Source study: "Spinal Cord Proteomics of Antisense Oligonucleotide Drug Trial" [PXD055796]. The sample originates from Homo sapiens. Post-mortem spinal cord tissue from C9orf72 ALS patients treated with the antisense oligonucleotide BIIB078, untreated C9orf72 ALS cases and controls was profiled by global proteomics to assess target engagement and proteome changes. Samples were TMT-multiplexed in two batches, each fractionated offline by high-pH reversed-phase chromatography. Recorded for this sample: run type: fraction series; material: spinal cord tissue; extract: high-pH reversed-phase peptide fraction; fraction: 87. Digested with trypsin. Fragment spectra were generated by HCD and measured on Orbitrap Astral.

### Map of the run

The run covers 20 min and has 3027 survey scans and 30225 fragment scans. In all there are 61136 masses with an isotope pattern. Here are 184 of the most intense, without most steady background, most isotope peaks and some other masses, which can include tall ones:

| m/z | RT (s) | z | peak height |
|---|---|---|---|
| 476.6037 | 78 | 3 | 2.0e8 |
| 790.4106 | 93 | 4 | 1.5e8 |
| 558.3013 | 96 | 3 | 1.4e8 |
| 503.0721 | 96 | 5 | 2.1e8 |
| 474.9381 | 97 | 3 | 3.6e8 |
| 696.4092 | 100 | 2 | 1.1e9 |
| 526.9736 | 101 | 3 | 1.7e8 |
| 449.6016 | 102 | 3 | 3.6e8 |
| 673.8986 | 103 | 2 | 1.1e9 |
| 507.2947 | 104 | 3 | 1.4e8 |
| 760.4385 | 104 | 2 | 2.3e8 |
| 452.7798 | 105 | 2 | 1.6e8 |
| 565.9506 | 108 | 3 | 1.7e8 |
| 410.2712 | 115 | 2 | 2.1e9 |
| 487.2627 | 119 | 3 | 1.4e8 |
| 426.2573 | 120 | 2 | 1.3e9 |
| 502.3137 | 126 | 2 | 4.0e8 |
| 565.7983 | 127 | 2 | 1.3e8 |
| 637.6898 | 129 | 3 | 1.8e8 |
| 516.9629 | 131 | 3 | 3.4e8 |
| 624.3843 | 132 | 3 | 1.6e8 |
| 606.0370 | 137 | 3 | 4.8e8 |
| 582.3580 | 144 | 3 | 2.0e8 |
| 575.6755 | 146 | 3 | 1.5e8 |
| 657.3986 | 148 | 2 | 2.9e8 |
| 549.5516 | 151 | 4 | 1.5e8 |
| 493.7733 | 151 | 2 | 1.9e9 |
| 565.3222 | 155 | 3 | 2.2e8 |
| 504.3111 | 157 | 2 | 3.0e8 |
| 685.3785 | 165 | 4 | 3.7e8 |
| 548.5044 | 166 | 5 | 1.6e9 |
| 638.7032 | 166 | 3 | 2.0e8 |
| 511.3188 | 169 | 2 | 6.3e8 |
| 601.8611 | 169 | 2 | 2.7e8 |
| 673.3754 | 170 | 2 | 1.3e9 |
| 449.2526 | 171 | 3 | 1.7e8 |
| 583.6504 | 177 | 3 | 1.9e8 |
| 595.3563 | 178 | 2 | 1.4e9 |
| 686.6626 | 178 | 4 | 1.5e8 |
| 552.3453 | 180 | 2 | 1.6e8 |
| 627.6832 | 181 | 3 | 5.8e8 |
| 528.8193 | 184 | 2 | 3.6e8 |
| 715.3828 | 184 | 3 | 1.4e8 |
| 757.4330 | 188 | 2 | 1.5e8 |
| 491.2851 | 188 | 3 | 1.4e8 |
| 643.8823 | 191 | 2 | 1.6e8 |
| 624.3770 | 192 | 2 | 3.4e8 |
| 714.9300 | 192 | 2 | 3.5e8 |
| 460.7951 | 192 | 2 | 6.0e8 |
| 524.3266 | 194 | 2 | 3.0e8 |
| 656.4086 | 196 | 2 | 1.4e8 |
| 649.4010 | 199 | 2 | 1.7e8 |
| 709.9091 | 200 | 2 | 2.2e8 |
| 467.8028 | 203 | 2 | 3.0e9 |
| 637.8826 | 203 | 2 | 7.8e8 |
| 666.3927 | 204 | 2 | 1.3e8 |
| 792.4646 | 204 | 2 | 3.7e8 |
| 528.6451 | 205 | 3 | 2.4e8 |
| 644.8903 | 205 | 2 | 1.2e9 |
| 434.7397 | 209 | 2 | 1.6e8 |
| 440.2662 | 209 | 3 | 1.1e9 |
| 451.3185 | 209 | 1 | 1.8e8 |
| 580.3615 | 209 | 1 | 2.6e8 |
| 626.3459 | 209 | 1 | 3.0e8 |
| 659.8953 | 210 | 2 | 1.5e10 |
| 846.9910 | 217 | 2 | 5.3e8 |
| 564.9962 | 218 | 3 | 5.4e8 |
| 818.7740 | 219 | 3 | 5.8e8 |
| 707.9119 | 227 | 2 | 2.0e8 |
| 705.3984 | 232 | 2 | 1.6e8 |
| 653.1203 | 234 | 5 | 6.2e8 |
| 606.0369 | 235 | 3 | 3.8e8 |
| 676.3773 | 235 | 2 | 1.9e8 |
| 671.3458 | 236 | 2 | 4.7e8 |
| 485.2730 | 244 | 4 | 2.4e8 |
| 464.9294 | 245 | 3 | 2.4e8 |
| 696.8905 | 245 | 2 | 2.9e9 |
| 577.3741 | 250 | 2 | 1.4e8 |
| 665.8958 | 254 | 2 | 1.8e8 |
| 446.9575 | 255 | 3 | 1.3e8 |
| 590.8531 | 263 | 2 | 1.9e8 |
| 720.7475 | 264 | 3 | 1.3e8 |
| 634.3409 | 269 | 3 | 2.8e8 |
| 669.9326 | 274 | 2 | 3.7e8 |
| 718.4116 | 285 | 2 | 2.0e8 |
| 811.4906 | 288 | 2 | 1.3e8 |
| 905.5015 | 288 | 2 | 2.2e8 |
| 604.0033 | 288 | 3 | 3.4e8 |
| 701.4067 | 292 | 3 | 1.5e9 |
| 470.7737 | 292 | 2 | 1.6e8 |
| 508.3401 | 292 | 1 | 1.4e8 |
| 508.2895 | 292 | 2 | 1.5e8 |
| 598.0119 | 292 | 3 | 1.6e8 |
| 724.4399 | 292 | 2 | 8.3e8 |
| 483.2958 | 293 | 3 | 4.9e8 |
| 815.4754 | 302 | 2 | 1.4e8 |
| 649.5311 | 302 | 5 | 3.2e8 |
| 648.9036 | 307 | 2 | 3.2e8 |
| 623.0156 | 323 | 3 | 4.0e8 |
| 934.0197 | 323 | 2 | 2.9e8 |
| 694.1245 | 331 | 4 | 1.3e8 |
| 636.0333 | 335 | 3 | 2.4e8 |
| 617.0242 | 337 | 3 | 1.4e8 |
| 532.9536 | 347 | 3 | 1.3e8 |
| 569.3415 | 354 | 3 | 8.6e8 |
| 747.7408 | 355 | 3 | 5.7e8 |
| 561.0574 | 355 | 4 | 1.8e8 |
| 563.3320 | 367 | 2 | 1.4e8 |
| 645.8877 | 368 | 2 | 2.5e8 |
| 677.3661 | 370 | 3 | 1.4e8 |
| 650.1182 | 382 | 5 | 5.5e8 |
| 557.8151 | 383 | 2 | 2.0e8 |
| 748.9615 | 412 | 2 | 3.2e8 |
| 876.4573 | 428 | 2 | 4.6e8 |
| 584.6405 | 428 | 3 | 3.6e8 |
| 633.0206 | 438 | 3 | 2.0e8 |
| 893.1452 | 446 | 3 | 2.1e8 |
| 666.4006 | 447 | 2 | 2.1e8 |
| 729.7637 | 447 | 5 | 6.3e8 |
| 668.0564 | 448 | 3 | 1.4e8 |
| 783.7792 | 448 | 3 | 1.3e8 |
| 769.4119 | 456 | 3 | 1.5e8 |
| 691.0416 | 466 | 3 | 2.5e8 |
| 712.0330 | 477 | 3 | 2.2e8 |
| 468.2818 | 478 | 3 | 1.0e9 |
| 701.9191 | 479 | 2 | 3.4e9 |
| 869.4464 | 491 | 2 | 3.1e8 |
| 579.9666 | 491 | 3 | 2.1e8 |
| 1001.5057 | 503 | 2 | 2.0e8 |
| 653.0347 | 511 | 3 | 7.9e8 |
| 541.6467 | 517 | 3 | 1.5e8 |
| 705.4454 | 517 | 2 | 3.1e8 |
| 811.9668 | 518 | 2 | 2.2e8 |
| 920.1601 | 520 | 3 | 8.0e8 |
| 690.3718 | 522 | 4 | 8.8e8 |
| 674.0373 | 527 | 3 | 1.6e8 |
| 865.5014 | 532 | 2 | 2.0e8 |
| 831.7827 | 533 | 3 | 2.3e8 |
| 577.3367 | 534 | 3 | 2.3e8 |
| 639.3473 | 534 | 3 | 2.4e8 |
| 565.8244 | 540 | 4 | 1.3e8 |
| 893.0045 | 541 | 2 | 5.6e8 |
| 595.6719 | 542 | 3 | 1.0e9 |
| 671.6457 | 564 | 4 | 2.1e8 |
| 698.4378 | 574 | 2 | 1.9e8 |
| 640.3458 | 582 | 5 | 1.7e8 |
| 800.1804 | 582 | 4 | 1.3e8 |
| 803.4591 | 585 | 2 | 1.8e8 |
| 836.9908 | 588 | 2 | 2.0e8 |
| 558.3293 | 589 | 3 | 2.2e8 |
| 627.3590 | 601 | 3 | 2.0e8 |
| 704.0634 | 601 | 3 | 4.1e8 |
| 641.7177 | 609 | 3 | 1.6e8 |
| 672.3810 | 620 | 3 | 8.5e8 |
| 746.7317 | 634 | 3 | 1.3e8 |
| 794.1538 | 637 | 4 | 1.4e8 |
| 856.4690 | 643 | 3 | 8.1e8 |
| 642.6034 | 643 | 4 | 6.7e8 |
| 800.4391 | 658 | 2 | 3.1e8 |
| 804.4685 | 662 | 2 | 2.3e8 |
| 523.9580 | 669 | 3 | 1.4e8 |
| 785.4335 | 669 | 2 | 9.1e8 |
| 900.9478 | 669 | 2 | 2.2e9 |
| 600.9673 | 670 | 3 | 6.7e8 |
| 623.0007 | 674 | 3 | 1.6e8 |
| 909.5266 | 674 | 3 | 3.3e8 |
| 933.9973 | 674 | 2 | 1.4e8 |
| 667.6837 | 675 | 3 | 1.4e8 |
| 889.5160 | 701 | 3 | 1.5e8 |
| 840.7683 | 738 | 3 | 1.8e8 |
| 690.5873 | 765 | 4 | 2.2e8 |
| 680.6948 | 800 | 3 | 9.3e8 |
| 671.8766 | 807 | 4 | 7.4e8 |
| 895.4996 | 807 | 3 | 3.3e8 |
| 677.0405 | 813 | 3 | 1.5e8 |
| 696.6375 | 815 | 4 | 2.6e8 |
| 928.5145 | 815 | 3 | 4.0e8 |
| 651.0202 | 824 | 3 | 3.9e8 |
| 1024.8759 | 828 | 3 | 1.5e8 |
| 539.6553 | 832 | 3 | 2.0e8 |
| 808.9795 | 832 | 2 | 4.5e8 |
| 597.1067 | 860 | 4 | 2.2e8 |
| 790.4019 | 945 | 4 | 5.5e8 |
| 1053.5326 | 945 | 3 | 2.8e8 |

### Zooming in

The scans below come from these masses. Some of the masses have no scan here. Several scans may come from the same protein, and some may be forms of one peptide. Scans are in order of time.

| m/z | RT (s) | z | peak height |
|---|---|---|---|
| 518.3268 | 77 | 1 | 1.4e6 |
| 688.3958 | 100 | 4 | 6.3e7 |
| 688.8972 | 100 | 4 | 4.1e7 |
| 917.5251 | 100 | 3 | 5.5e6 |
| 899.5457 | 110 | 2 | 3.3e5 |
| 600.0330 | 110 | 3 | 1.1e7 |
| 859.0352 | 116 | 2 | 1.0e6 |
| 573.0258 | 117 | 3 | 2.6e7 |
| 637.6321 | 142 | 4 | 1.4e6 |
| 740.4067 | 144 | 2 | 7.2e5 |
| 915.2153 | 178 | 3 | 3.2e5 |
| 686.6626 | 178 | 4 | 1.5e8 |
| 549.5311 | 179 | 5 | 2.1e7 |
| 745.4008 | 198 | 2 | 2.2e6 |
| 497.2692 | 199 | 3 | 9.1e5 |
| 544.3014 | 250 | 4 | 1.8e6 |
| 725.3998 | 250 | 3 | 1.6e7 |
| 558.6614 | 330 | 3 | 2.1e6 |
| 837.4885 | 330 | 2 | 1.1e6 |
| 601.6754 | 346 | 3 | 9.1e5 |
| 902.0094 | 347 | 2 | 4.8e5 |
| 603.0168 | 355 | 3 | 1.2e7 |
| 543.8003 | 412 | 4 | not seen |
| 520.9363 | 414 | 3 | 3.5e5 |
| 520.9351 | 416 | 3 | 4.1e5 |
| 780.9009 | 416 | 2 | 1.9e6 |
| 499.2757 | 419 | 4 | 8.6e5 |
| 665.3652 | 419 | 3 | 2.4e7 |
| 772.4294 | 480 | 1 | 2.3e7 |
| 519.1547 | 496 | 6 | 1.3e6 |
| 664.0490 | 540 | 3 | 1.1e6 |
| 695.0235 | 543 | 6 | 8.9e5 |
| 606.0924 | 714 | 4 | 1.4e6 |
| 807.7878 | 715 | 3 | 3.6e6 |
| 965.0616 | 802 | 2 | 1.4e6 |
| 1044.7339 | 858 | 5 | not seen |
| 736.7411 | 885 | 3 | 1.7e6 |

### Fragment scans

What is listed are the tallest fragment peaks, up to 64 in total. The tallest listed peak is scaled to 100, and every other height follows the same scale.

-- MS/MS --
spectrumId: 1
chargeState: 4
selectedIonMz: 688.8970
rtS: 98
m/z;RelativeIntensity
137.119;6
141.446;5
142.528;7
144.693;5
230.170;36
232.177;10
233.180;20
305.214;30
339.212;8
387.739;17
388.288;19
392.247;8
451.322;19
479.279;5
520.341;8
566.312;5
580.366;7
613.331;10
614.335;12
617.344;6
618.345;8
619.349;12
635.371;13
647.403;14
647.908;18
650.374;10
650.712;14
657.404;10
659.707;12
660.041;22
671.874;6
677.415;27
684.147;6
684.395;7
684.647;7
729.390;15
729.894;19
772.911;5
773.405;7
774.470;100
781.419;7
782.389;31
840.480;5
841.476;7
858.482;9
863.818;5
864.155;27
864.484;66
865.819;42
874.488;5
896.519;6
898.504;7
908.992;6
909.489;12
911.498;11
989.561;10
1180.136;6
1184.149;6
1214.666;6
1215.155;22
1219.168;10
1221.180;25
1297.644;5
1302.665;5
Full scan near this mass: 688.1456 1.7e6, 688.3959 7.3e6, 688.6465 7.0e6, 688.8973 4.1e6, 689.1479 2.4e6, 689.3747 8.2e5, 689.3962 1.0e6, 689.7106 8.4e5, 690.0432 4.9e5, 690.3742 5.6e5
Likeliest peptide: (+304.21)-SSSTDQK(+304.21)DSK(+304.21)PPEK(+304.21) selected as M+2 (confident, 99%)
From: Neurofilament heavy polypeptide (NEFH, P12036)
Fragment annotation: 305.214 [cleaved tag] | 339.212 [y3^2+] | 387.739 [y4^2+] | 392.247 [b1] | 451.322 [y1] | 479.279 [b2] | 566.312 [b3] | 580.366 [y2] | 635.371 [internal K(+304.21)DS] | 647.403 [y6^2+] | 647.908 [y6^2+ iso1] | 659.707 [b10^3+] | 660.041 [b10^3+ iso1] | 671.874 [b7^2+] | 677.415 [y3] | 684.147 [parent-NH3^4+] | 684.395 [parent-NH3^4+ iso1] | 684.647 [parent-NH3^4+ iso2] | 729.390 [b8^2+] | 729.894 [b8^2+ iso1] | 772.911 [b9^2+] | 773.405 [b9^2+ iso1] | 774.470 [y4] | 782.389 [b5]

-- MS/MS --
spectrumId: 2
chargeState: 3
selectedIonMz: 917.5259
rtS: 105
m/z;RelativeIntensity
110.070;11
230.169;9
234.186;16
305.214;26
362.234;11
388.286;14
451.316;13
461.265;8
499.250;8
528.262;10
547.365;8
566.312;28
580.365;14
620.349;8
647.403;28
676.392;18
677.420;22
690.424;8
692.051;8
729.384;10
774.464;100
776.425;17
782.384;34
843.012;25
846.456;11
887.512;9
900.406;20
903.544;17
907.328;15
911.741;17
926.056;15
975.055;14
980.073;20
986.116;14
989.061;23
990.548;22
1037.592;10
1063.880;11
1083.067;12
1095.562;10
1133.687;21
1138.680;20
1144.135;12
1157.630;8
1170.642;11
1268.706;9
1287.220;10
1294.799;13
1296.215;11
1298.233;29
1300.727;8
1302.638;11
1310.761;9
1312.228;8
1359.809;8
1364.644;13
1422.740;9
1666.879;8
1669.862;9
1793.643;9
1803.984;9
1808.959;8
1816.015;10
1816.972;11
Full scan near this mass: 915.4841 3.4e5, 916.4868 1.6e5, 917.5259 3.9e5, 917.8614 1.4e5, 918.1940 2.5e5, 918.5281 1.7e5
Likeliest peptide: (+304.21)-SSSTDQK(+304.21)DSK(+304.21)PPEK(+304.21) (confident, 99%)
From: Neurofilament heavy polypeptide (NEFH, P12036)
Fragment annotation: 305.214 [cleaved tag] | 451.316 [y1] | 461.265 [b2-H2O] | 566.312 [b3] | 580.365 [y2] | 647.403 [y6^2+] | 676.392 [internal DQK(+304.21)] | 677.420 [y3] | 729.384 [b8^2+] | 774.464 [y4] | 782.384 [b5] | 989.061 [b10^2+] | 1037.592 [b11^2+]

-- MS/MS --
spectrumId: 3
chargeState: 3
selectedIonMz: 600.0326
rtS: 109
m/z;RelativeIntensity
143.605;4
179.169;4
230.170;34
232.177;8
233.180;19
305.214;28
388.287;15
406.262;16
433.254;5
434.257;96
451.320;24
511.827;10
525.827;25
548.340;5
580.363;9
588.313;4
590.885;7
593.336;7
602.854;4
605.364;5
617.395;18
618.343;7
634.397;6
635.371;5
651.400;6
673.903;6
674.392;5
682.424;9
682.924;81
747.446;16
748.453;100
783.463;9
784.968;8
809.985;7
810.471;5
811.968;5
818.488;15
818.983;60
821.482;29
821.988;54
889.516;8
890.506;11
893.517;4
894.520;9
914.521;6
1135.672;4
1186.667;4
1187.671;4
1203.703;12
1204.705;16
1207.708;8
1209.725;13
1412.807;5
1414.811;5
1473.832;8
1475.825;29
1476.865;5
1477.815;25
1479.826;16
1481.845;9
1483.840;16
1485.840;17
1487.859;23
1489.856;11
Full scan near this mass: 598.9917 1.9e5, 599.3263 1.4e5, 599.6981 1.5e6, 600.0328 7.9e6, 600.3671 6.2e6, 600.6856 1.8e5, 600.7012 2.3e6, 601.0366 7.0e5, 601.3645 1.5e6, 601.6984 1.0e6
Likeliest peptide: (+304.21)-EPSK(+304.21)PAEK(+304.21) (confident, 99%)
From: Neurofilament heavy polypeptide (NEFH, P12036)
Fragment annotation: 305.214 [cleaved tag] | 406.262 [a1] | 434.257 [b1] | 451.320 [y1] | 525.827 [b4^2+] | 580.363 [y2] | 590.885 [y5^2+] | 617.395 [internal PSK(+304.21)] | 618.343 [b3] | 634.397 [y6^2+] | 651.400 [y3] | 674.392 [b7^2+] | 682.924 [y7^2+] | 748.453 [y4]

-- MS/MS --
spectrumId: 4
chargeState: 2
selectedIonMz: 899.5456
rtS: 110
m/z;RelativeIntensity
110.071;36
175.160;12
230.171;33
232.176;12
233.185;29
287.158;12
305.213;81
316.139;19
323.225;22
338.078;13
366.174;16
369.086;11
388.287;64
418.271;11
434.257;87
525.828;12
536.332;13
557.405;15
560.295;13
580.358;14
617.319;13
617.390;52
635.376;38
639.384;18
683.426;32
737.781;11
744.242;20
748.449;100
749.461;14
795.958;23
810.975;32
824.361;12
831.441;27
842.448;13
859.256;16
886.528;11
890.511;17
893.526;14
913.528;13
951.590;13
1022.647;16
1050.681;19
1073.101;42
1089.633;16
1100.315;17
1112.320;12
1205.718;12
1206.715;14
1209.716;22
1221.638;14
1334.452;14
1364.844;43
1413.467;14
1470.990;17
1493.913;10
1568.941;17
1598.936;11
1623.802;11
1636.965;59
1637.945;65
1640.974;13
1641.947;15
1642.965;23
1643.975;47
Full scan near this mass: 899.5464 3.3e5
The same neutral mass as scan 3, at another charge and at about the same time. Recurring here: that scan's b1, b4^2+, y2 and y4.
Likeliest peptide: (+304.21)-EPSK(+304.21)PAEK(+304.21) (leaning, 80%)
From: Neurofilament heavy polypeptide (NEFH, P12036), if the peptide is right
Fragment annotation: 305.213 [cleaved tag] | 434.257 [b1] | 525.828 [b4^2+] | 580.358 [y2] | 748.449 [y4] | 1364.844 [y7]

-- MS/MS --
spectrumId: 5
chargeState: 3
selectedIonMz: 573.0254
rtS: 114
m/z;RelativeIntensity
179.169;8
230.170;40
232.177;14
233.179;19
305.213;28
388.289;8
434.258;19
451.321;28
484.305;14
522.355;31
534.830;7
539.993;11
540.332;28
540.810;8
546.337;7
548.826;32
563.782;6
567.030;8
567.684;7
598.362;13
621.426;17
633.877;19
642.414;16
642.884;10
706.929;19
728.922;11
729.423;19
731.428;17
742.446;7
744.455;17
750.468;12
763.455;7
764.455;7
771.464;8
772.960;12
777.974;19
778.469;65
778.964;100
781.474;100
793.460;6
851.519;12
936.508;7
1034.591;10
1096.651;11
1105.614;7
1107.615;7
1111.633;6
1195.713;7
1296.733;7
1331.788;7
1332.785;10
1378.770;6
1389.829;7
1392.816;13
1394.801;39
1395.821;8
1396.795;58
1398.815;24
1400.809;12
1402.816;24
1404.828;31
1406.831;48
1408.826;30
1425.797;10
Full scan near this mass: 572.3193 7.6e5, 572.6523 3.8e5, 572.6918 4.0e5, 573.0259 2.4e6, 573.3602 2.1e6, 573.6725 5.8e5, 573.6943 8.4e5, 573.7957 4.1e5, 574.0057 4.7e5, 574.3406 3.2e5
Likeliest peptide: (+304.21)-EK(+304.21)TEVAK(+304.21) (confident, 99%)
From: Neurofilament heavy polypeptide (NEFH, P12036)
Fragment annotation: 305.213 [cleaved tag] | 434.258 [b1] | 451.321 [y1] | 484.305 [b3^2+] | 522.355 [y2] | 548.826 [b4^2+] | 567.030 [parent-H2O^3+] | 598.362 [b5^2+] | 621.426 [y3] | 633.877 [b6^2+] | 642.414 [y6^2+] | 750.468 [y4] | 851.519 [y5] | 1096.651 [b4] | 1195.713 [b5]

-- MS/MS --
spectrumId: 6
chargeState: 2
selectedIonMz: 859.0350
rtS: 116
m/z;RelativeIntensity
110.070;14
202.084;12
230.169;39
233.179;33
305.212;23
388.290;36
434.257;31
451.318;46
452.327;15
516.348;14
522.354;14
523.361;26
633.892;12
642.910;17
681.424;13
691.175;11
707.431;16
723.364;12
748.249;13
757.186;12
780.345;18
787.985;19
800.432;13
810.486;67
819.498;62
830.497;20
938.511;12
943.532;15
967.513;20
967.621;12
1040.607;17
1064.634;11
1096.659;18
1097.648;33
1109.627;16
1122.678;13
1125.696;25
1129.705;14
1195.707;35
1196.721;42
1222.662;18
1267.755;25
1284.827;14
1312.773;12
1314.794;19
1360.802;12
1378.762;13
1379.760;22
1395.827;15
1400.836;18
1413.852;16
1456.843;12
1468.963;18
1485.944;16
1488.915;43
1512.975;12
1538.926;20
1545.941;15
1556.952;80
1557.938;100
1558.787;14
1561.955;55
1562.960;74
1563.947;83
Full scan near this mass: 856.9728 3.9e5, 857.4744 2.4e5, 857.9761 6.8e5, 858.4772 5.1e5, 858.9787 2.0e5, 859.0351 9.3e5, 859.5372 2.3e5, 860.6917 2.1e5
Same neutral mass as scan 5, in a different charge state and at about the same time. Shared peaks include that scan's b1, b4, b5, y1 and y2.
Likeliest peptide: (+304.21)-EK(+304.21)TEVAK(+304.21) (fairly confident, 90%)
From: Neurofilament heavy polypeptide (NEFH, P12036)
Fragment annotation: 305.212 [cleaved tag] | 434.257 [b1] | 451.318 [y1] | 522.354 [y2] | 633.892 [b6^2+] | 967.621 [b3] | 1096.659 [b4] | 1195.707 [b5] | 1196.721 [b5 iso1]

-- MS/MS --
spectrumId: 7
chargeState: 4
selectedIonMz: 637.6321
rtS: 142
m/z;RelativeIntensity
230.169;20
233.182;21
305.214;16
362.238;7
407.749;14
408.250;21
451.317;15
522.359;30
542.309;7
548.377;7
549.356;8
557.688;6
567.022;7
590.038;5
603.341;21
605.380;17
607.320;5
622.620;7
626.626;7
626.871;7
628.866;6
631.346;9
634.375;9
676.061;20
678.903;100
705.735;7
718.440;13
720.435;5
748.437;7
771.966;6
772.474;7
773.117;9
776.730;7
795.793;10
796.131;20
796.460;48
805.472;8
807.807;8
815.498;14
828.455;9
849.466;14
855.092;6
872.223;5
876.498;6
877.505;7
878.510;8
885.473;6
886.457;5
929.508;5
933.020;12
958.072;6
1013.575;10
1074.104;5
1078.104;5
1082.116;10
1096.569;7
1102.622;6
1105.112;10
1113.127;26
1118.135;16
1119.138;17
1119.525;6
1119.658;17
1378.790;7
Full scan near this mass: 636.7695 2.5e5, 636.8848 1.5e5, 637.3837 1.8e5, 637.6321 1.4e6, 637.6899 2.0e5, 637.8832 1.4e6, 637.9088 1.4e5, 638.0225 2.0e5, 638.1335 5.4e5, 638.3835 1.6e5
Likeliest peptide: (+304.21)-TEVAK(+304.21)K(+304.21)EPDDAK(+304.21) (fairly confident, 90%)
From: Neurofilament heavy polypeptide (NEFH, P12036)
Fragment annotation: 305.214 [cleaved tag] | 451.317 [y1] | 522.359 [y2] | 567.022 [b7^3+] | 634.375 [b3] | 676.061 [b10^3+] | 849.466 [y5]

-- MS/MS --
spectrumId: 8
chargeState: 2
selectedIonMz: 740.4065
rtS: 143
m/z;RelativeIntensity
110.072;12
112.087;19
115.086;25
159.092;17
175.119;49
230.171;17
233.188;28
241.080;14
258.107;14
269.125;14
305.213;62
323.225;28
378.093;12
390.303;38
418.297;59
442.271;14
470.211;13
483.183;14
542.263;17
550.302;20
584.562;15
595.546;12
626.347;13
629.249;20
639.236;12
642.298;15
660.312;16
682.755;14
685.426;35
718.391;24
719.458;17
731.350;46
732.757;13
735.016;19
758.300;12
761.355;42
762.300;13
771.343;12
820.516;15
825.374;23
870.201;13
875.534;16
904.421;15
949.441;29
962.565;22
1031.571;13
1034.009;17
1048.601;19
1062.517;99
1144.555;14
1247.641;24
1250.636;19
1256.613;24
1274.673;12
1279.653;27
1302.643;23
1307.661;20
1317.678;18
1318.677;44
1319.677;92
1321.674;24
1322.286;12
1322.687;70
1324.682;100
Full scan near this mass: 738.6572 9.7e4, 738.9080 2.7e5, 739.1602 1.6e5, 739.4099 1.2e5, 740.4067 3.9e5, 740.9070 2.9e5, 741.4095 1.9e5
Likeliest peptide: (+304.21)-IISTTNGGQER (confident, 99%)
From: Amine oxidase [flavin-containing] B (MAOB, P27338)
Fragment annotation: 112.087 [imm R-NH3] | 175.119 [y1] | 305.213 [cleaved tag] | 390.303 [a1] | 418.297 [b1] | 642.298 [y6-H2O] | 660.312 [y6] | 719.458 [b4] | 761.355 [y7] | 820.516 [b5] | 949.441 [y9] | 1031.571 [b8-NH3] | 1048.601 [b8] | 1062.517 [y10]

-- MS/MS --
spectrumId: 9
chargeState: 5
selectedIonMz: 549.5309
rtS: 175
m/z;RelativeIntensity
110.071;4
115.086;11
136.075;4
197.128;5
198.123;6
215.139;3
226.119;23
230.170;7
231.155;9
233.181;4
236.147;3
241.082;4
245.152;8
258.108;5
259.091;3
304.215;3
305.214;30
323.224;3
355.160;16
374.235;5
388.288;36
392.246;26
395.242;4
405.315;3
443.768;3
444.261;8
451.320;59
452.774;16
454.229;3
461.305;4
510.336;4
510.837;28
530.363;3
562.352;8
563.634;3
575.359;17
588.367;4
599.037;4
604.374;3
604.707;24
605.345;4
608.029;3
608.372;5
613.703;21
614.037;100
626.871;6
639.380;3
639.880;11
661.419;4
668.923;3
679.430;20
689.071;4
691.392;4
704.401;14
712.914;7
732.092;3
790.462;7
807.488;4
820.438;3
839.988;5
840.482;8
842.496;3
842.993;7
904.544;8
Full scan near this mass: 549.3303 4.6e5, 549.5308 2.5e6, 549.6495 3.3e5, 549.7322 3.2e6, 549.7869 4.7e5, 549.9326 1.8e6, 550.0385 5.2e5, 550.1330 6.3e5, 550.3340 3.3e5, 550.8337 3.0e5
Likeliest peptide: (+304.21)-SPVK(+304.21)EEEK(+304.21)PQEVK(+304.21) (confident, 99%)
From: Neurofilament heavy polypeptide (NEFH, P12036)
Fragment annotation: 197.128 [internal PV] | 198.123 [internal PQ-CO] | 226.119 [internal PQ] | 241.082 [internal EE-H2O] | 258.108 [internal QE] | 259.091 [internal EE] | 305.214 [cleaved tag] | 355.160 [internal PQE] | 392.246 [b1] | 395.242 [y4-H2O^2+] | 443.768 [y5-H2O^2+] | 444.261 [y5-NH3^2+] | 451.320 [y1] | 452.774 [y5^2+] | 454.229 [internal PQEV] | 461.305 [a2] | 510.837 [b4^2+] | 530.363 [internal K(+304.21)P] | 562.352 [internal K(+304.21)E] | 575.359 [b5^2+] | 588.367 [b3] | 614.037 [b8^3+] | 639.880 [b6^2+] | 661.419 [y3-H2O] | 668.923 [y6^2+] | 679.430 [y3] | 689.071 [b10^3+] | 691.392 [internal K(+304.21)EE] | 704.401 [b7^2+] | 732.092 [b11^3+] | 790.462 [y4-NH3] | 807.488 [y4] | 820.438 [internal K(+304.21)EEE] | 904.544 [y5]

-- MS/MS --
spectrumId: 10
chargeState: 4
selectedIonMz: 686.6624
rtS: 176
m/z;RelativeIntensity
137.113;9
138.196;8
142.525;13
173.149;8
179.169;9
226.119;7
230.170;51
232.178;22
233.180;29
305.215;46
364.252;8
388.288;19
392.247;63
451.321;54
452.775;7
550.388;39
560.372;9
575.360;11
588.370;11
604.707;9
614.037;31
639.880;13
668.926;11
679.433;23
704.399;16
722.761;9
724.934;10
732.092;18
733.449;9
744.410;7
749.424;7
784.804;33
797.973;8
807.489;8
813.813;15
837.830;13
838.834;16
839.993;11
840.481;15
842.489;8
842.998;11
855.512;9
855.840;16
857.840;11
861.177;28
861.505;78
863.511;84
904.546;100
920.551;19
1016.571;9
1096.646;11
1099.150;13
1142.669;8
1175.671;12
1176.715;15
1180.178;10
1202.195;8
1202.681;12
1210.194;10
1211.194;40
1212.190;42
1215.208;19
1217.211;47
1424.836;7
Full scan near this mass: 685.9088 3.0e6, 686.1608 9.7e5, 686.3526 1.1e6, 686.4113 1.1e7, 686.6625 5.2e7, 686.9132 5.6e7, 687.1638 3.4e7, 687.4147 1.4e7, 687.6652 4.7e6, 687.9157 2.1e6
The same neutral mass as scan 9, in a different charge state and at about the same time. Shared peaks include that scan's b8^3+, b11^3+, y1, y3, y4, y5, y5^2+ and y6^2+.
Likeliest peptide: (+304.21)-SPVK(+304.21)EEEK(+304.21)PQEVK(+304.21) (confident, 99%)
From: Neurofilament heavy polypeptide (NEFH, P12036)
Fragment annotation: 305.215 [cleaved tag] | 364.252 [a1] | 392.247 [b1] | 451.321 [y1] | 452.775 [y5^2+] | 550.388 [y2] | 560.372 [a3] | 575.360 [b5^2+] | 588.370 [b3] | 614.037 [b8^3+] | 639.880 [b6^2+] | 668.926 [y6^2+] | 679.433 [y3] | 704.399 [b7^2+] | 724.934 [y7-NH3^2+] | 732.092 [b11^3+] | 733.449 [y7^2+] | 784.804 [y12^3+] | 797.973 [y8^2+] | 807.489 [y4] | 904.546 [y5] | 920.551 [b8^2+] | 1176.715 [y12^2+]

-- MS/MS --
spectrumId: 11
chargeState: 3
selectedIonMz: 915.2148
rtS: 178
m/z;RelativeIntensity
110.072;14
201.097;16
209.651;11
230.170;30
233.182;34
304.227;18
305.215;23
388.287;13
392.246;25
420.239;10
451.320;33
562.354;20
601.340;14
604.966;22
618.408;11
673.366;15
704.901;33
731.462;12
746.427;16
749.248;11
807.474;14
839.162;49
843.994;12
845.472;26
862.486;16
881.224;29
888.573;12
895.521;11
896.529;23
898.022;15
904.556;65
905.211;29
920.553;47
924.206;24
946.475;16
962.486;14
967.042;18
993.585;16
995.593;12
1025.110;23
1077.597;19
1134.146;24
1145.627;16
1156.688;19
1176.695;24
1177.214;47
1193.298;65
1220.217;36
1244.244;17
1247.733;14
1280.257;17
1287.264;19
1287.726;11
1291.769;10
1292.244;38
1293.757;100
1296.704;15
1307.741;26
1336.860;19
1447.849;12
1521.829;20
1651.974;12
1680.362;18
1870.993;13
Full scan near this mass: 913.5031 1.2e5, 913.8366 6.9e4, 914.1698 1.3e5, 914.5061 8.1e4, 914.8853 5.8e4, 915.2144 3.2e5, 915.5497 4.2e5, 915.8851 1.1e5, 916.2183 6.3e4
The same neutral mass as scan 10, in a different charge state and at about the same time. The peaks in common include scan 10's b1, b8^2+, y1, y4, y5 and y12^2+.
Likeliest peptide: (+304.21)-SPVK(+304.21)EEEK(+304.21)PQEVK(+304.21) (confident, 99%)
From: Neurofilament heavy polypeptide (NEFH, P12036)
Fragment annotation: 305.215 [cleaved tag] | 392.246 [b1] | 451.320 [y1] | 807.474 [y4] | 862.486 [y9^2+] | 904.556 [y5] | 920.553 [b8^2+] | 1176.695 [y12^2+] | 1336.860 [y6] | 1447.849 [y7-H2O]

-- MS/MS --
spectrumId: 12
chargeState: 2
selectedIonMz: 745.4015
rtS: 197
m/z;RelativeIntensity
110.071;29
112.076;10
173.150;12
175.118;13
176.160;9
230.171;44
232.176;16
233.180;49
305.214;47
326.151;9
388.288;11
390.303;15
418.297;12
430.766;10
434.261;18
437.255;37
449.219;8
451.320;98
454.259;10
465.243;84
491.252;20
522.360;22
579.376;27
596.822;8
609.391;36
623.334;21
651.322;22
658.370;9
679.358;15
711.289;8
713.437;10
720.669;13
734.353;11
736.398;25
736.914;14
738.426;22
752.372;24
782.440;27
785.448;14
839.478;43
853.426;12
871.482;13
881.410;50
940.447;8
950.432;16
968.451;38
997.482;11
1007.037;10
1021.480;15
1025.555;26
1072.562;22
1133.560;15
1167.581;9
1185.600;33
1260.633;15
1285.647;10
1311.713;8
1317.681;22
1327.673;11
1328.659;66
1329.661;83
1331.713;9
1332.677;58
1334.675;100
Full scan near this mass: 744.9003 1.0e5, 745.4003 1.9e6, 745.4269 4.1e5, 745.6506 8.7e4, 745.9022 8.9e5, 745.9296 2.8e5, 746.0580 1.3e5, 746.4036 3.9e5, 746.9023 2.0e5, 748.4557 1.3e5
Likeliest peptide: (+304.21)-C(+57.02)WTESAK(+304.21) (confident, 99%)
From: Amine oxidase [flavin-containing] B (MAOB, P27338)
Fragment annotation: 305.214 [cleaved tag] | 437.255 [a1] | 451.320 [y1] | 465.243 [b1] | 522.360 [y2] | 609.391 [y3] | 623.334 [a2] | 651.322 [b2] | 734.353 [b3-H2O] | 736.398 [parent-H2O^2+] | 738.426 [y4] | 752.372 [b3] | 839.478 [y5] | 881.410 [b4] | 940.447 [a5] | 950.432 [b5-H2O] | 968.451 [b5] | 1021.480 [b6-H2O] | 1025.555 [y6]

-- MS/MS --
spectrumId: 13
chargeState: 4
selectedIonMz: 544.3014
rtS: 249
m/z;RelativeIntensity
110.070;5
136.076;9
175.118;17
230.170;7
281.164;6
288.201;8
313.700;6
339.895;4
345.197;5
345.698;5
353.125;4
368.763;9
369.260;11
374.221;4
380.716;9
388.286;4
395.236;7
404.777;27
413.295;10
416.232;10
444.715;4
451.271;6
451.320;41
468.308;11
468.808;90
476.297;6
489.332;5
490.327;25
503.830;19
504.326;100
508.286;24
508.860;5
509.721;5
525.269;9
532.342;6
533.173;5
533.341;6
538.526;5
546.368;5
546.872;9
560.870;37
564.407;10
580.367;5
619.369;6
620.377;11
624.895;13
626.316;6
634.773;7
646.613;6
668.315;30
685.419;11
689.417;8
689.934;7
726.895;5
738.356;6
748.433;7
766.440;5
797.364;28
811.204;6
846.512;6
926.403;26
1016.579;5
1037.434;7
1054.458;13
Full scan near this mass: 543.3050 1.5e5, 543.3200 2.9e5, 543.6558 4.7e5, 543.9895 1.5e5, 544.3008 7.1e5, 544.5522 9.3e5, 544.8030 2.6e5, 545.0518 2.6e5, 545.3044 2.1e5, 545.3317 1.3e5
Likeliest peptide: (+304.21)-K(+304.21)AQALQEEC(+57.02)GYLR (confident, 99%)
From: Neurofilament heavy polypeptide (NEFH, P12036)
Fragment annotation: 136.076 [imm Y] | 175.118 [y1] | 288.201 [y2] | 369.260 [b1^2+] | 404.777 [b2^2+] | 468.808 [b3^2+] | 504.326 [b4^2+] | 508.286 [y4] | 560.870 [b5^2+] | 624.895 [b6^2+] | 668.315 [y5] | 689.417 [b7^2+] | 797.364 [y6] | 926.403 [y7] | 1037.434 [y8-NH3] | 1054.458 [y8]

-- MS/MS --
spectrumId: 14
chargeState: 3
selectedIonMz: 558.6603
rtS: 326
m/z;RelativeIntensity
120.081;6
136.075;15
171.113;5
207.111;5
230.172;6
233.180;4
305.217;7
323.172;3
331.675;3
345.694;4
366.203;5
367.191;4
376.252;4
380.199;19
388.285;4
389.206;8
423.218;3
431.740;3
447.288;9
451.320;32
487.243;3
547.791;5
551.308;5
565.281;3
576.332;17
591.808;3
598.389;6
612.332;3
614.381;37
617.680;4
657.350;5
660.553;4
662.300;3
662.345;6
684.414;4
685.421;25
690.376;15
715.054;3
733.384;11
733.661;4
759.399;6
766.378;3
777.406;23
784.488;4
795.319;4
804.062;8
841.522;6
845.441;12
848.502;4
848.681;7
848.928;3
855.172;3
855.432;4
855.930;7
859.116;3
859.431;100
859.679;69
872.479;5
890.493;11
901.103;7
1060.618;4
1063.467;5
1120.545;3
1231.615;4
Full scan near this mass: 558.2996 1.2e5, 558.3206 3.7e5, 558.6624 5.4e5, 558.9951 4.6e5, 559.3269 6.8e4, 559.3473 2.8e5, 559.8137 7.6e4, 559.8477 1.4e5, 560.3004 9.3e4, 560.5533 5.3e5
Likeliest peptide: (+304.21)-AAENSLVAYK(+304.21) (confident, 99%)
From: 14-3-3 protein epsilon (YWHAE, P62258)
Fragment annotation: 136.075 [imm Y] | 376.252 [b1] | 447.288 [b2] | 451.320 [y1] | 576.332 [b3] | 614.381 [y2] | 685.421 [y3] | 690.376 [b4] | 759.399 [b5-H2O] | 777.406 [b5] | 784.488 [y4] | 872.479 [b6-H2O] | 890.493 [b6]

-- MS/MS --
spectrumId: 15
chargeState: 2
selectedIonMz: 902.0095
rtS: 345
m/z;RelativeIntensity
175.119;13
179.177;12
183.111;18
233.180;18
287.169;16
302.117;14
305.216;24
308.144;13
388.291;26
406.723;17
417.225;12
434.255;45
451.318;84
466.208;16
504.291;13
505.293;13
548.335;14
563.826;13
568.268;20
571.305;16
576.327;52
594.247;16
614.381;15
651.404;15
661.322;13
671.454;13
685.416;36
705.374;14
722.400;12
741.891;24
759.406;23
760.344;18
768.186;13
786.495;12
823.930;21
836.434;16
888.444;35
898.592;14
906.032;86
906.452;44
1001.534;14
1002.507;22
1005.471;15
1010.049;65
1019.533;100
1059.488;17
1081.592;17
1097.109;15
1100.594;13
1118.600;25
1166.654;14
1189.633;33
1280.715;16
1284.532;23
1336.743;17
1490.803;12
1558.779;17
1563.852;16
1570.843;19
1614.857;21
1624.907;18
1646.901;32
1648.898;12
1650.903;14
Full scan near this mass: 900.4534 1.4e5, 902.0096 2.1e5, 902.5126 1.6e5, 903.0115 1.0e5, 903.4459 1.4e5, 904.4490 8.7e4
Against scan 14, the neutral mass is about 129.05 Da heavier. The peaks in common include scan 14's y1, y2 and y3. Moved by the same mass: that scan's b1 to 505.293 (b2 here), b2 to 576.327 (b3 here), b3 to 705.374 (b4 here), b5 to 906.452 (b6 here), b6 to 1019.533 (b7 here).
Likeliest peptide: (+304.21)-EAAENSLVAYK(+304.21) (confident, 99%)
From: 14-3-3 protein epsilon (YWHAE, P62258)
Fragment annotation: 434.255 [b1] | 451.318 [y1] | 505.293 [b2] | 548.335 [a3] | 576.327 [b3] | 614.381 [y2] | 685.416 [y3] | 705.374 [b4] | 888.444 [b6-H2O] | 906.452 [b6] | 1002.507 [b7-NH3] | 1019.533 [b7] | 1100.594 [b8-H2O] | 1118.600 [b8] | 1189.633 [b9] | 1280.715 [y9-H2O]

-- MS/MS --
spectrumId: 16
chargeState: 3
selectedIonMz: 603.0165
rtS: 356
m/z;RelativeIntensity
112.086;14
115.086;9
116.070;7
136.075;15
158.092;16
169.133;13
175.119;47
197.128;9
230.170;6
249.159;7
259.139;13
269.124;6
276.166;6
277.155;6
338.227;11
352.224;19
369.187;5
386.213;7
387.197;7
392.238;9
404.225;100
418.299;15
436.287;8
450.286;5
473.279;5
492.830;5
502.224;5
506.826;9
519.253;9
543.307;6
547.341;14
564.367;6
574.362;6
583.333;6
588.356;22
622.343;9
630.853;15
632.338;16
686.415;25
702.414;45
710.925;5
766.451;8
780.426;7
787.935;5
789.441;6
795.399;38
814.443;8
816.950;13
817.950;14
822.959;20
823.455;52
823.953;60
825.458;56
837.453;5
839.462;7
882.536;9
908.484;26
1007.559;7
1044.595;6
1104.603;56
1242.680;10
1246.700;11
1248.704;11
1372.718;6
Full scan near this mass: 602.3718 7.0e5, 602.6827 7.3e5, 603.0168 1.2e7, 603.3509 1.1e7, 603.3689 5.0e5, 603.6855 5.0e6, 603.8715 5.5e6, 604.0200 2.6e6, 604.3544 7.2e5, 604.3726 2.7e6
Likeliest peptide: (+304.21)-LERPVIYIDQTR (confident, 99%)
From: Amine oxidase [flavin-containing] B (MAOB, P27338)
Fragment annotation: 112.086 [imm R-NH3] | 136.075 [imm Y] | 158.092 [y1-NH3] | 169.133 [internal PV-CO] | 175.119 [y1] | 197.128 [internal PV] | 249.159 [internal IY-CO] | 259.139 [y2-NH3] | 276.166 [y2] | 277.155 [internal IY] | 352.224 [b3^2+] | 386.213 [y3-H2O] | 387.197 [y3-NH3] | 392.238 [b4-NH3^2+] | 404.225 [y3] | 418.299 [b1] | 450.286 [b5^2+] | 473.279 [internal PVIY] | 502.224 [y4-NH3] | 506.826 [b6^2+] | 519.253 [y4] | 547.341 [b2] | 588.356 [b7^2+] | 622.343 [y10-NH3^2+] | 630.853 [y10^2+] | 632.338 [y5] | 686.415 [b3-NH3] | 702.414 [b9^2+] | 795.399 [y6] | 882.536 [b5-NH3] | 908.484 [y7] | 1007.559 [y8] | 1104.603 [y9] | 1372.718 [y11-NH3]

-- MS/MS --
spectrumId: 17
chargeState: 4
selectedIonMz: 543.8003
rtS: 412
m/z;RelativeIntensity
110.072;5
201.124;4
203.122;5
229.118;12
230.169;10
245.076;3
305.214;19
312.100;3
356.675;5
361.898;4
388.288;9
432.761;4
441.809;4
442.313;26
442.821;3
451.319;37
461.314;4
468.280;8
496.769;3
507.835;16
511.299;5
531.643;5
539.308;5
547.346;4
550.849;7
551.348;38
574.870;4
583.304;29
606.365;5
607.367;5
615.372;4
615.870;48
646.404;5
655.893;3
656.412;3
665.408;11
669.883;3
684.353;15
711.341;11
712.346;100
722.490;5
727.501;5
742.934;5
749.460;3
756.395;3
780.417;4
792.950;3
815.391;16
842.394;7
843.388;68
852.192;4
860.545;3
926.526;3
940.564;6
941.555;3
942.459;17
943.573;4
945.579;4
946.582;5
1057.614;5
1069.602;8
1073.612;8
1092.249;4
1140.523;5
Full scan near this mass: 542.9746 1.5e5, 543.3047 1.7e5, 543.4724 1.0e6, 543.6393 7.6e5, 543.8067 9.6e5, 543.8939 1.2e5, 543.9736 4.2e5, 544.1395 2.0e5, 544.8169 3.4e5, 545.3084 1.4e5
Likeliest peptide: (+304.21)-YDEMVESMK(+304.21)K(+304.21) (confident, 99%)
From: 14-3-3 protein epsilon (YWHAE, P62258)
Fragment annotation: 201.124 [internal VE-CO] | 229.118 [internal VE] | 245.076 [internal DE] | 305.214 [cleaved tag] | 442.313 [y2^2+] | 451.319 [y1] | 468.280 [b1] | 507.835 [y3^2+] | 551.348 [y4^2+] | 583.304 [b2] | 615.870 [y5^2+] | 665.408 [y6^2+] | 684.353 [a3] | 712.346 [b3] | 815.391 [a4] | 843.388 [b4] | 942.459 [b5] | 1140.523 [b7-H2O]

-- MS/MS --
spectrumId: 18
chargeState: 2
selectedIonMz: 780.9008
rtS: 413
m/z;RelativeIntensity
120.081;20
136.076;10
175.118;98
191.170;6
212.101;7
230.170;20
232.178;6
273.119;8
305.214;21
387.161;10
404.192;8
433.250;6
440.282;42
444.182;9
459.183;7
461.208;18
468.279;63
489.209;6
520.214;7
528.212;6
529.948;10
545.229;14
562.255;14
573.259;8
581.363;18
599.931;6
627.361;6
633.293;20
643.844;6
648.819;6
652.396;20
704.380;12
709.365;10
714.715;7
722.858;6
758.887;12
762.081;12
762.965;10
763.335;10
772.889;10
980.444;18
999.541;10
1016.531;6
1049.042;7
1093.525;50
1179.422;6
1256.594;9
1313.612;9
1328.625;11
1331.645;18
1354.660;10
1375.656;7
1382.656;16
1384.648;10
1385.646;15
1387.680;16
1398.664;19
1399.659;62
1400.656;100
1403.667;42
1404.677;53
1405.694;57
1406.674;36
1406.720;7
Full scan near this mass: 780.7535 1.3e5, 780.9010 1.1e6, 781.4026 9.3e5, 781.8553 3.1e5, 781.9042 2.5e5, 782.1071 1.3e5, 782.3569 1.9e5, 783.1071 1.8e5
Likeliest peptide: (+304.21)-YLAEFATGNDR (confident, 99%)
From: 14-3-3 protein epsilon (YWHAE, P62258)
Fragment annotation: 120.081 [imm F] | 136.076 [imm Y] | 175.118 [y1] | 273.119 [y2-NH3] | 305.214 [cleaved tag] | 387.161 [y3-NH3] | 404.192 [y3] | 440.282 [a1] | 444.182 [y4-NH3] | 461.208 [y4] | 468.279 [b1] | 545.229 [y5-NH3] | 562.255 [y5] | 581.363 [b2] | 633.293 [y6] | 652.396 [b3] | 763.335 [y7-NH3] | 980.444 [y9] | 999.541 [b6] | 1093.525 [y10]

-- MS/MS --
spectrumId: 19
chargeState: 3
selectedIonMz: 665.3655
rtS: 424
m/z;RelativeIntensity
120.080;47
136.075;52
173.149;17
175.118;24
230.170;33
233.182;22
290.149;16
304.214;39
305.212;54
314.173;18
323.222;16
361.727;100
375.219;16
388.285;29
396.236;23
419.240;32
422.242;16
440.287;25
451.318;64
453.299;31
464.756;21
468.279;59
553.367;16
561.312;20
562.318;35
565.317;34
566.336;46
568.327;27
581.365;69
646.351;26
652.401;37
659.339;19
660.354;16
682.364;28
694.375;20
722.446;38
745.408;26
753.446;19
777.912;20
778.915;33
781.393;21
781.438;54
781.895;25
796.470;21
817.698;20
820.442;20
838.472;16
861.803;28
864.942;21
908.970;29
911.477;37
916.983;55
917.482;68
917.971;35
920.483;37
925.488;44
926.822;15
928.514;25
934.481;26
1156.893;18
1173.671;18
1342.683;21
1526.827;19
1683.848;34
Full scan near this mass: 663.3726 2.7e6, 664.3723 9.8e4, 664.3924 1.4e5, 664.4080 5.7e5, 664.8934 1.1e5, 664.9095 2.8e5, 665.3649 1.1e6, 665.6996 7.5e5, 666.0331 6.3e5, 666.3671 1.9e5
Compared with scan 18, the neutral mass is about 433.29 Da heavier. Recurring here: that scan's b1, b2 and b3. Shifted by that mass: that scan's y10 to 1526.827 (y11 here).
Likeliest peptide: (+304.21)-YLAEFATGN(+0.98)DRK(+304.21) (confident, 99%)
From: 14-3-3 protein epsilon (YWHAE, P62258)
Fragment annotation: 120.080 [imm F] | 136.075 [imm Y] | 304.214 [y2^2+] | 305.212 [cleaved tag] | 314.173 [internal LAE] | 361.727 [y3^2+] | 419.240 [y4^2+] | 440.287 [a1] | 451.318 [y1] | 468.279 [b1] | 553.367 [a2] | 581.365 [b2] | 652.401 [b3] | 722.446 [y3] | 753.446 [a4] | 781.438 [b4] | 820.442 [y4-NH3] | 928.514 [b5] | 1342.683 [y9] | 1526.827 [y11]

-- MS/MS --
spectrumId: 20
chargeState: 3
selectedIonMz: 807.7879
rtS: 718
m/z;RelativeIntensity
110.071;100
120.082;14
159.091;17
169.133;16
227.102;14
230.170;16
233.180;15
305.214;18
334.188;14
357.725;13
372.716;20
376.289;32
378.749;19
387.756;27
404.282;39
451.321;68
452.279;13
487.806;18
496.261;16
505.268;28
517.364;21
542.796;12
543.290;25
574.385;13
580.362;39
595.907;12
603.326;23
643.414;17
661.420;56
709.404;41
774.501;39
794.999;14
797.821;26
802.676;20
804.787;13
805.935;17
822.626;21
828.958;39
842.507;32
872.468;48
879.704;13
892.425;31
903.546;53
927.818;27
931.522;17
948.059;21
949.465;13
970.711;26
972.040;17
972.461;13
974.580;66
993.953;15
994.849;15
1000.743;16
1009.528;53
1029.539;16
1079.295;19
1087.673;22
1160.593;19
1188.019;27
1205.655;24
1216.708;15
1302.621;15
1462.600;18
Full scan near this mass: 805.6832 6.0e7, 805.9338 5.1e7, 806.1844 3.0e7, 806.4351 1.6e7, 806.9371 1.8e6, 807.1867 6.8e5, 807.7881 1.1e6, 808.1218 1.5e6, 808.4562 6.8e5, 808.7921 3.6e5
Likeliest peptide: (+304.21)-VLGSLEALEPVHYEEK(+304.21) (confident, 99%)
From: Amine oxidase [flavin-containing] B (MAOB, P27338)
Fragment annotation: 110.071 [imm H] | 227.102 [internal EP] | 305.214 [cleaved tag] | 334.188 [internal PVH] | 376.289 [a1] | 404.282 [b1] | 451.321 [y1] | 496.261 [y5-H2O^2+] | 505.268 [y5^2+] | 517.364 [b2] | 574.385 [b3] | 580.362 [y2] | 603.326 [y7^2+] | 643.414 [b4-H2O] | 661.420 [b4] | 709.404 [y3] | 774.501 [b5] | 872.468 [y4] | 903.546 [b6] | 974.580 [b7] | 1009.528 [y5] | 1087.673 [b8] | 1205.655 [y7] | 1216.708 [b9]

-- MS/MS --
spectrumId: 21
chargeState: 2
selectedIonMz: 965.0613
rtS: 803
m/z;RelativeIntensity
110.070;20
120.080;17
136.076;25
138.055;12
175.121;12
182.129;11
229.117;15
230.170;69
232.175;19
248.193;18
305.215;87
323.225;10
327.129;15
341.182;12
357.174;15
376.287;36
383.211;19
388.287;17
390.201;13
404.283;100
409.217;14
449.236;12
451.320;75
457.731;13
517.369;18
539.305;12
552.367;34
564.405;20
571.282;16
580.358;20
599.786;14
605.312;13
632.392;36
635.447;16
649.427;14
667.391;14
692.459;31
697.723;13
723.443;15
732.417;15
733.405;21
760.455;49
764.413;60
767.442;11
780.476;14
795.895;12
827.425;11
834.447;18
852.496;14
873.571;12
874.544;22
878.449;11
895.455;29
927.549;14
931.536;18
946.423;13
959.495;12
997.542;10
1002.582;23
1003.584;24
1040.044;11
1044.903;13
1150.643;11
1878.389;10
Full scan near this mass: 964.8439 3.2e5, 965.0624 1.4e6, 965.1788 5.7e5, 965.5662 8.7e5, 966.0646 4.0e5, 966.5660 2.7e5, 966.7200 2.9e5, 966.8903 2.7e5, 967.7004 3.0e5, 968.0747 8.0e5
Likeliest peptide: (+304.21)-VLDQIEFLDTK(+304.21) (confident, 99%)
From: Antiviral innate immune response effector IFIT1 (IFIT1, P09914)
Fragment annotation: 120.080 [imm F] | 305.215 [cleaved tag] | 357.174 [internal LDQ] | 376.287 [a1] | 390.201 [internal IEF] | 404.283 [b1] | 451.320 [y1] | 517.369 [b2] | 552.367 [y2] | 632.392 [b3] | 667.391 [y3] | 760.455 [b4] | 780.476 [y4] | 927.549 [y5] | 1002.582 [b6] | 1003.584 [b6 iso1]

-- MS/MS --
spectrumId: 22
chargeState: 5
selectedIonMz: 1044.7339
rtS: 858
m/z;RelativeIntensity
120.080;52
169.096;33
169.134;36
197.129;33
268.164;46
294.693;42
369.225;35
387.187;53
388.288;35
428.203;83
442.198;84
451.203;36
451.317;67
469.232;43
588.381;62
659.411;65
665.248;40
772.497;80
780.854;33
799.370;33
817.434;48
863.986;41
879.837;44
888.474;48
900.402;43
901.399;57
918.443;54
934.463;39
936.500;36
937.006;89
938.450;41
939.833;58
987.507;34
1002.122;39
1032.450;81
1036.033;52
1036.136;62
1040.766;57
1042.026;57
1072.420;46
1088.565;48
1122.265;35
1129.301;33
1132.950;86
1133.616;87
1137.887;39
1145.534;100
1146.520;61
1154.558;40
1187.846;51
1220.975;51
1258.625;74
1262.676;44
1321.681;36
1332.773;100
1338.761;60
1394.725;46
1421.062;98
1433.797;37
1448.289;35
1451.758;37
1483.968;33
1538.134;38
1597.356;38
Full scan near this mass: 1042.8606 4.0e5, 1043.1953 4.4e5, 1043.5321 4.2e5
Likeliest peptide: (+304.21)-DYC(+57.02)GTMIIDGEEAPVAYTLDDTK(+304.21)PEGNYAAIM(+15.99)GFILAHK(+304.21) selected as M+1 (tentative, 45%); or (+304.21)-DYC(+57.02)GTMIIDGEEAP(+15.99)VAYTLDDTK(+304.21)PEGNYAAIMGFILAHK(+304.21) selected as M+1 (doubtful, 5%); or (+304.21)-DYC(+57.02)GTMIIDGEEAPVAYTLDDTK(+304.21)P(+15.99)EGNYAAIMGFILAHK(+304.21) selected as M+1 (doubtful, 5%)
The peaks do not settle the modification site.
From: Amine oxidase [flavin-containing] B (MAOB, P27338), if the peptide is right
Fragment annotation, assuming the first: 120.080 [imm F] | 268.164 [internal APV] | 294.693 [y2^2+] | 451.317 [y1] | 588.381 [y2] | 659.411 [y3] | 772.497 [y4] | 901.399 [b5] | 1032.450 [b6] | 1088.565 [y24^3+] | 1145.534 [b7] | 1258.625 [b8] | 1332.773 [y9-NH3]

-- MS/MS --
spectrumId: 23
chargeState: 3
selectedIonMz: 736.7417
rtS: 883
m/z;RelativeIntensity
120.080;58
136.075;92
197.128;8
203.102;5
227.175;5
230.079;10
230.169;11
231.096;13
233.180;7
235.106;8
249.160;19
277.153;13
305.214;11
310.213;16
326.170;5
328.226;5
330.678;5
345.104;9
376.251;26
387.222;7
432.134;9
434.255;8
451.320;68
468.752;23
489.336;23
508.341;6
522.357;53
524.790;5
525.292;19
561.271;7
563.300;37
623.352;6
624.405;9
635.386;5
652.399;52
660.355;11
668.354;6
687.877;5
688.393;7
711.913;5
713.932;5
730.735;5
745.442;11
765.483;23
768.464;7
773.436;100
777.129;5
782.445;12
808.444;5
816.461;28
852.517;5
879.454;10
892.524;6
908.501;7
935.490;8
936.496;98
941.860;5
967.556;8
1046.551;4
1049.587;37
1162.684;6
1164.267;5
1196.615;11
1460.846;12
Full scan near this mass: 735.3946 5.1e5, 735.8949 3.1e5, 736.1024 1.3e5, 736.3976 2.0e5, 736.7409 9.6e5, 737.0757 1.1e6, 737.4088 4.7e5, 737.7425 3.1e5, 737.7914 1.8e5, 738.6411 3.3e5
Likeliest peptide: (+304.21)-EEPIYIITEYMAK(+304.21) (confident, 99%)
From: Tyrosine-protein kinase Lyn (LYN, P07948)
Fragment annotation: 136.075 [imm Y] | 203.102 [internal TE-CO] | 227.175 [internal II] | 231.096 [internal TE] | 249.160 [internal IY-CO] | 277.153 [internal IY] | 305.214 [cleaved tag] | 434.255 [b1] | 451.320 [y1] | 522.357 [y2] | 563.300 [b2] | 635.386 [y3-H2O] | 660.355 [b3] | 730.735 [parent-H2O^3+] | 745.442 [a4] | 773.436 [b4] | 816.461 [y4] | 908.501 [a5] | 936.496 [b5] | 1046.551 [y6] | 1049.587 [b6]

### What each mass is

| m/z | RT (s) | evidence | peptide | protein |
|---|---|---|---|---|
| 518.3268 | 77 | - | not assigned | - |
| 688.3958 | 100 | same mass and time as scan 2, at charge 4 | (+304.21)-SSSTDQK(+304.21)DSK(+304.21)PPEK(+304.21) | NEFH |
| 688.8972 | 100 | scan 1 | (+304.21)-SSSTDQK(+304.21)DSK(+304.21)PPEK(+304.21) selected as M+2 | NEFH |
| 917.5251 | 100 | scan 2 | (+304.21)-SSSTDQK(+304.21)DSK(+304.21)PPEK(+304.21) | NEFH |
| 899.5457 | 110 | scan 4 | (+304.21)-EPSK(+304.21)PAEK(+304.21) (uncertain) | NEFH, if the peptide is right |
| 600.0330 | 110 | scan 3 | (+304.21)-EPSK(+304.21)PAEK(+304.21) | NEFH |
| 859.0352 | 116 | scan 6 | (+304.21)-EK(+304.21)TEVAK(+304.21) | NEFH |
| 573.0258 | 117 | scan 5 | (+304.21)-EK(+304.21)TEVAK(+304.21) | NEFH |
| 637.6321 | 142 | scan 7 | (+304.21)-TEVAK(+304.21)K(+304.21)EPDDAK(+304.21) | NEFH |
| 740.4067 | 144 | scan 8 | (+304.21)-IISTTNGGQER | MAOB |
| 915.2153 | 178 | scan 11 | (+304.21)-SPVK(+304.21)EEEK(+304.21)PQEVK(+304.21) | NEFH |
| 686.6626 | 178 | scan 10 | (+304.21)-SPVK(+304.21)EEEK(+304.21)PQEVK(+304.21) | NEFH |
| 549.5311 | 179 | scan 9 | (+304.21)-SPVK(+304.21)EEEK(+304.21)PQEVK(+304.21) | NEFH |
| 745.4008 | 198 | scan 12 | (+304.21)-C(+57.02)WTESAK(+304.21) | MAOB |
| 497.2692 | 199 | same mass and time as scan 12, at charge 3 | (+304.21)-C(+57.02)WTESAK(+304.21) | MAOB |
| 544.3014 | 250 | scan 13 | (+304.21)-K(+304.21)AQALQEEC(+57.02)GYLR | NEFH |
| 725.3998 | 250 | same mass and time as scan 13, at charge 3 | (+304.21)-K(+304.21)AQALQEEC(+57.02)GYLR | NEFH |
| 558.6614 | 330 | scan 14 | (+304.21)-AAENSLVAYK(+304.21) | YWHAE |
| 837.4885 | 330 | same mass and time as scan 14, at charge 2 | (+304.21)-AAENSLVAYK(+304.21) | YWHAE |
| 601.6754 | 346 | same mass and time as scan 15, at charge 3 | (+304.21)-EAAENSLVAYK(+304.21) | YWHAE |
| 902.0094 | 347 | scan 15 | (+304.21)-EAAENSLVAYK(+304.21) | YWHAE |
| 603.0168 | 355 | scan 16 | (+304.21)-LERPVIYIDQTR | MAOB |
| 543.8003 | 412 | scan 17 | (+304.21)-YDEMVESMK(+304.21)K(+304.21) | YWHAE |
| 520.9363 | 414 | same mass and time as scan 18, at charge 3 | (+304.21)-YLAEFATGNDR | YWHAE |
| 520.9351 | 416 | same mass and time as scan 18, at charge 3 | (+304.21)-YLAEFATGNDR | YWHAE |
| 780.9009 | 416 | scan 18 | (+304.21)-YLAEFATGNDR | YWHAE |
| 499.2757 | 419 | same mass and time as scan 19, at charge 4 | (+304.21)-YLAEFATGN(+0.98)DRK(+304.21) | YWHAE |
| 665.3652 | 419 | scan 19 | (+304.21)-YLAEFATGN(+0.98)DRK(+304.21) | YWHAE |
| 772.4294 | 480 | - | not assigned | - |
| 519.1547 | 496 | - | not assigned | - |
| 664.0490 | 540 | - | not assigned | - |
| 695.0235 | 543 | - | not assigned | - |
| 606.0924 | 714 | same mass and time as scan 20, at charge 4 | (+304.21)-VLGSLEALEPVHYEEK(+304.21) | MAOB |
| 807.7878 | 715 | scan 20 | (+304.21)-VLGSLEALEPVHYEEK(+304.21) | MAOB |
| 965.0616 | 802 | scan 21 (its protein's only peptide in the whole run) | (+304.21)-VLDQIEFLDTK(+304.21) | IFIT1 (rests on one peptide) |
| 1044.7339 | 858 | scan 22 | (+304.21)-DYC(+57.02)GTMIIDGEEAPVAYTLDDTK(+304.21)PEGNYAAIM(+15.99)GFILAHK(+304.21) selected as M+1 (only a guess) | MAOB, if the peptide is right |
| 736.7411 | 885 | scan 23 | (+304.21)-EEPIYIITEYMAK(+304.21) | LYN |

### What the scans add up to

- Scans 1, 2, 3, 5, 6, 7, 9, 10, 11 and 13: 6 peptides of Neurofilament heavy polypeptide (NEFH, P12036). These scans cover residues 219-231, 822-834, 924-937, 940-947 and 997-1010 of its 1020 residues. Scan 4 may belong here too.
- Scans 8, 12, 16 and 20: 4 peptides of Amine oxidase [flavin-containing] B (MAOB, P27338). These scans cover residues 156-162, 198-208, 231-242 and 371-386 of its 520 residues. Scan 22 may belong here too.
- Scans 14, 15, 17, 18 and 19: 5 peptides of 14-3-3 protein epsilon (YWHAE, P62258). These scans cover residues 20-29 and 131-153 of its 255 residues.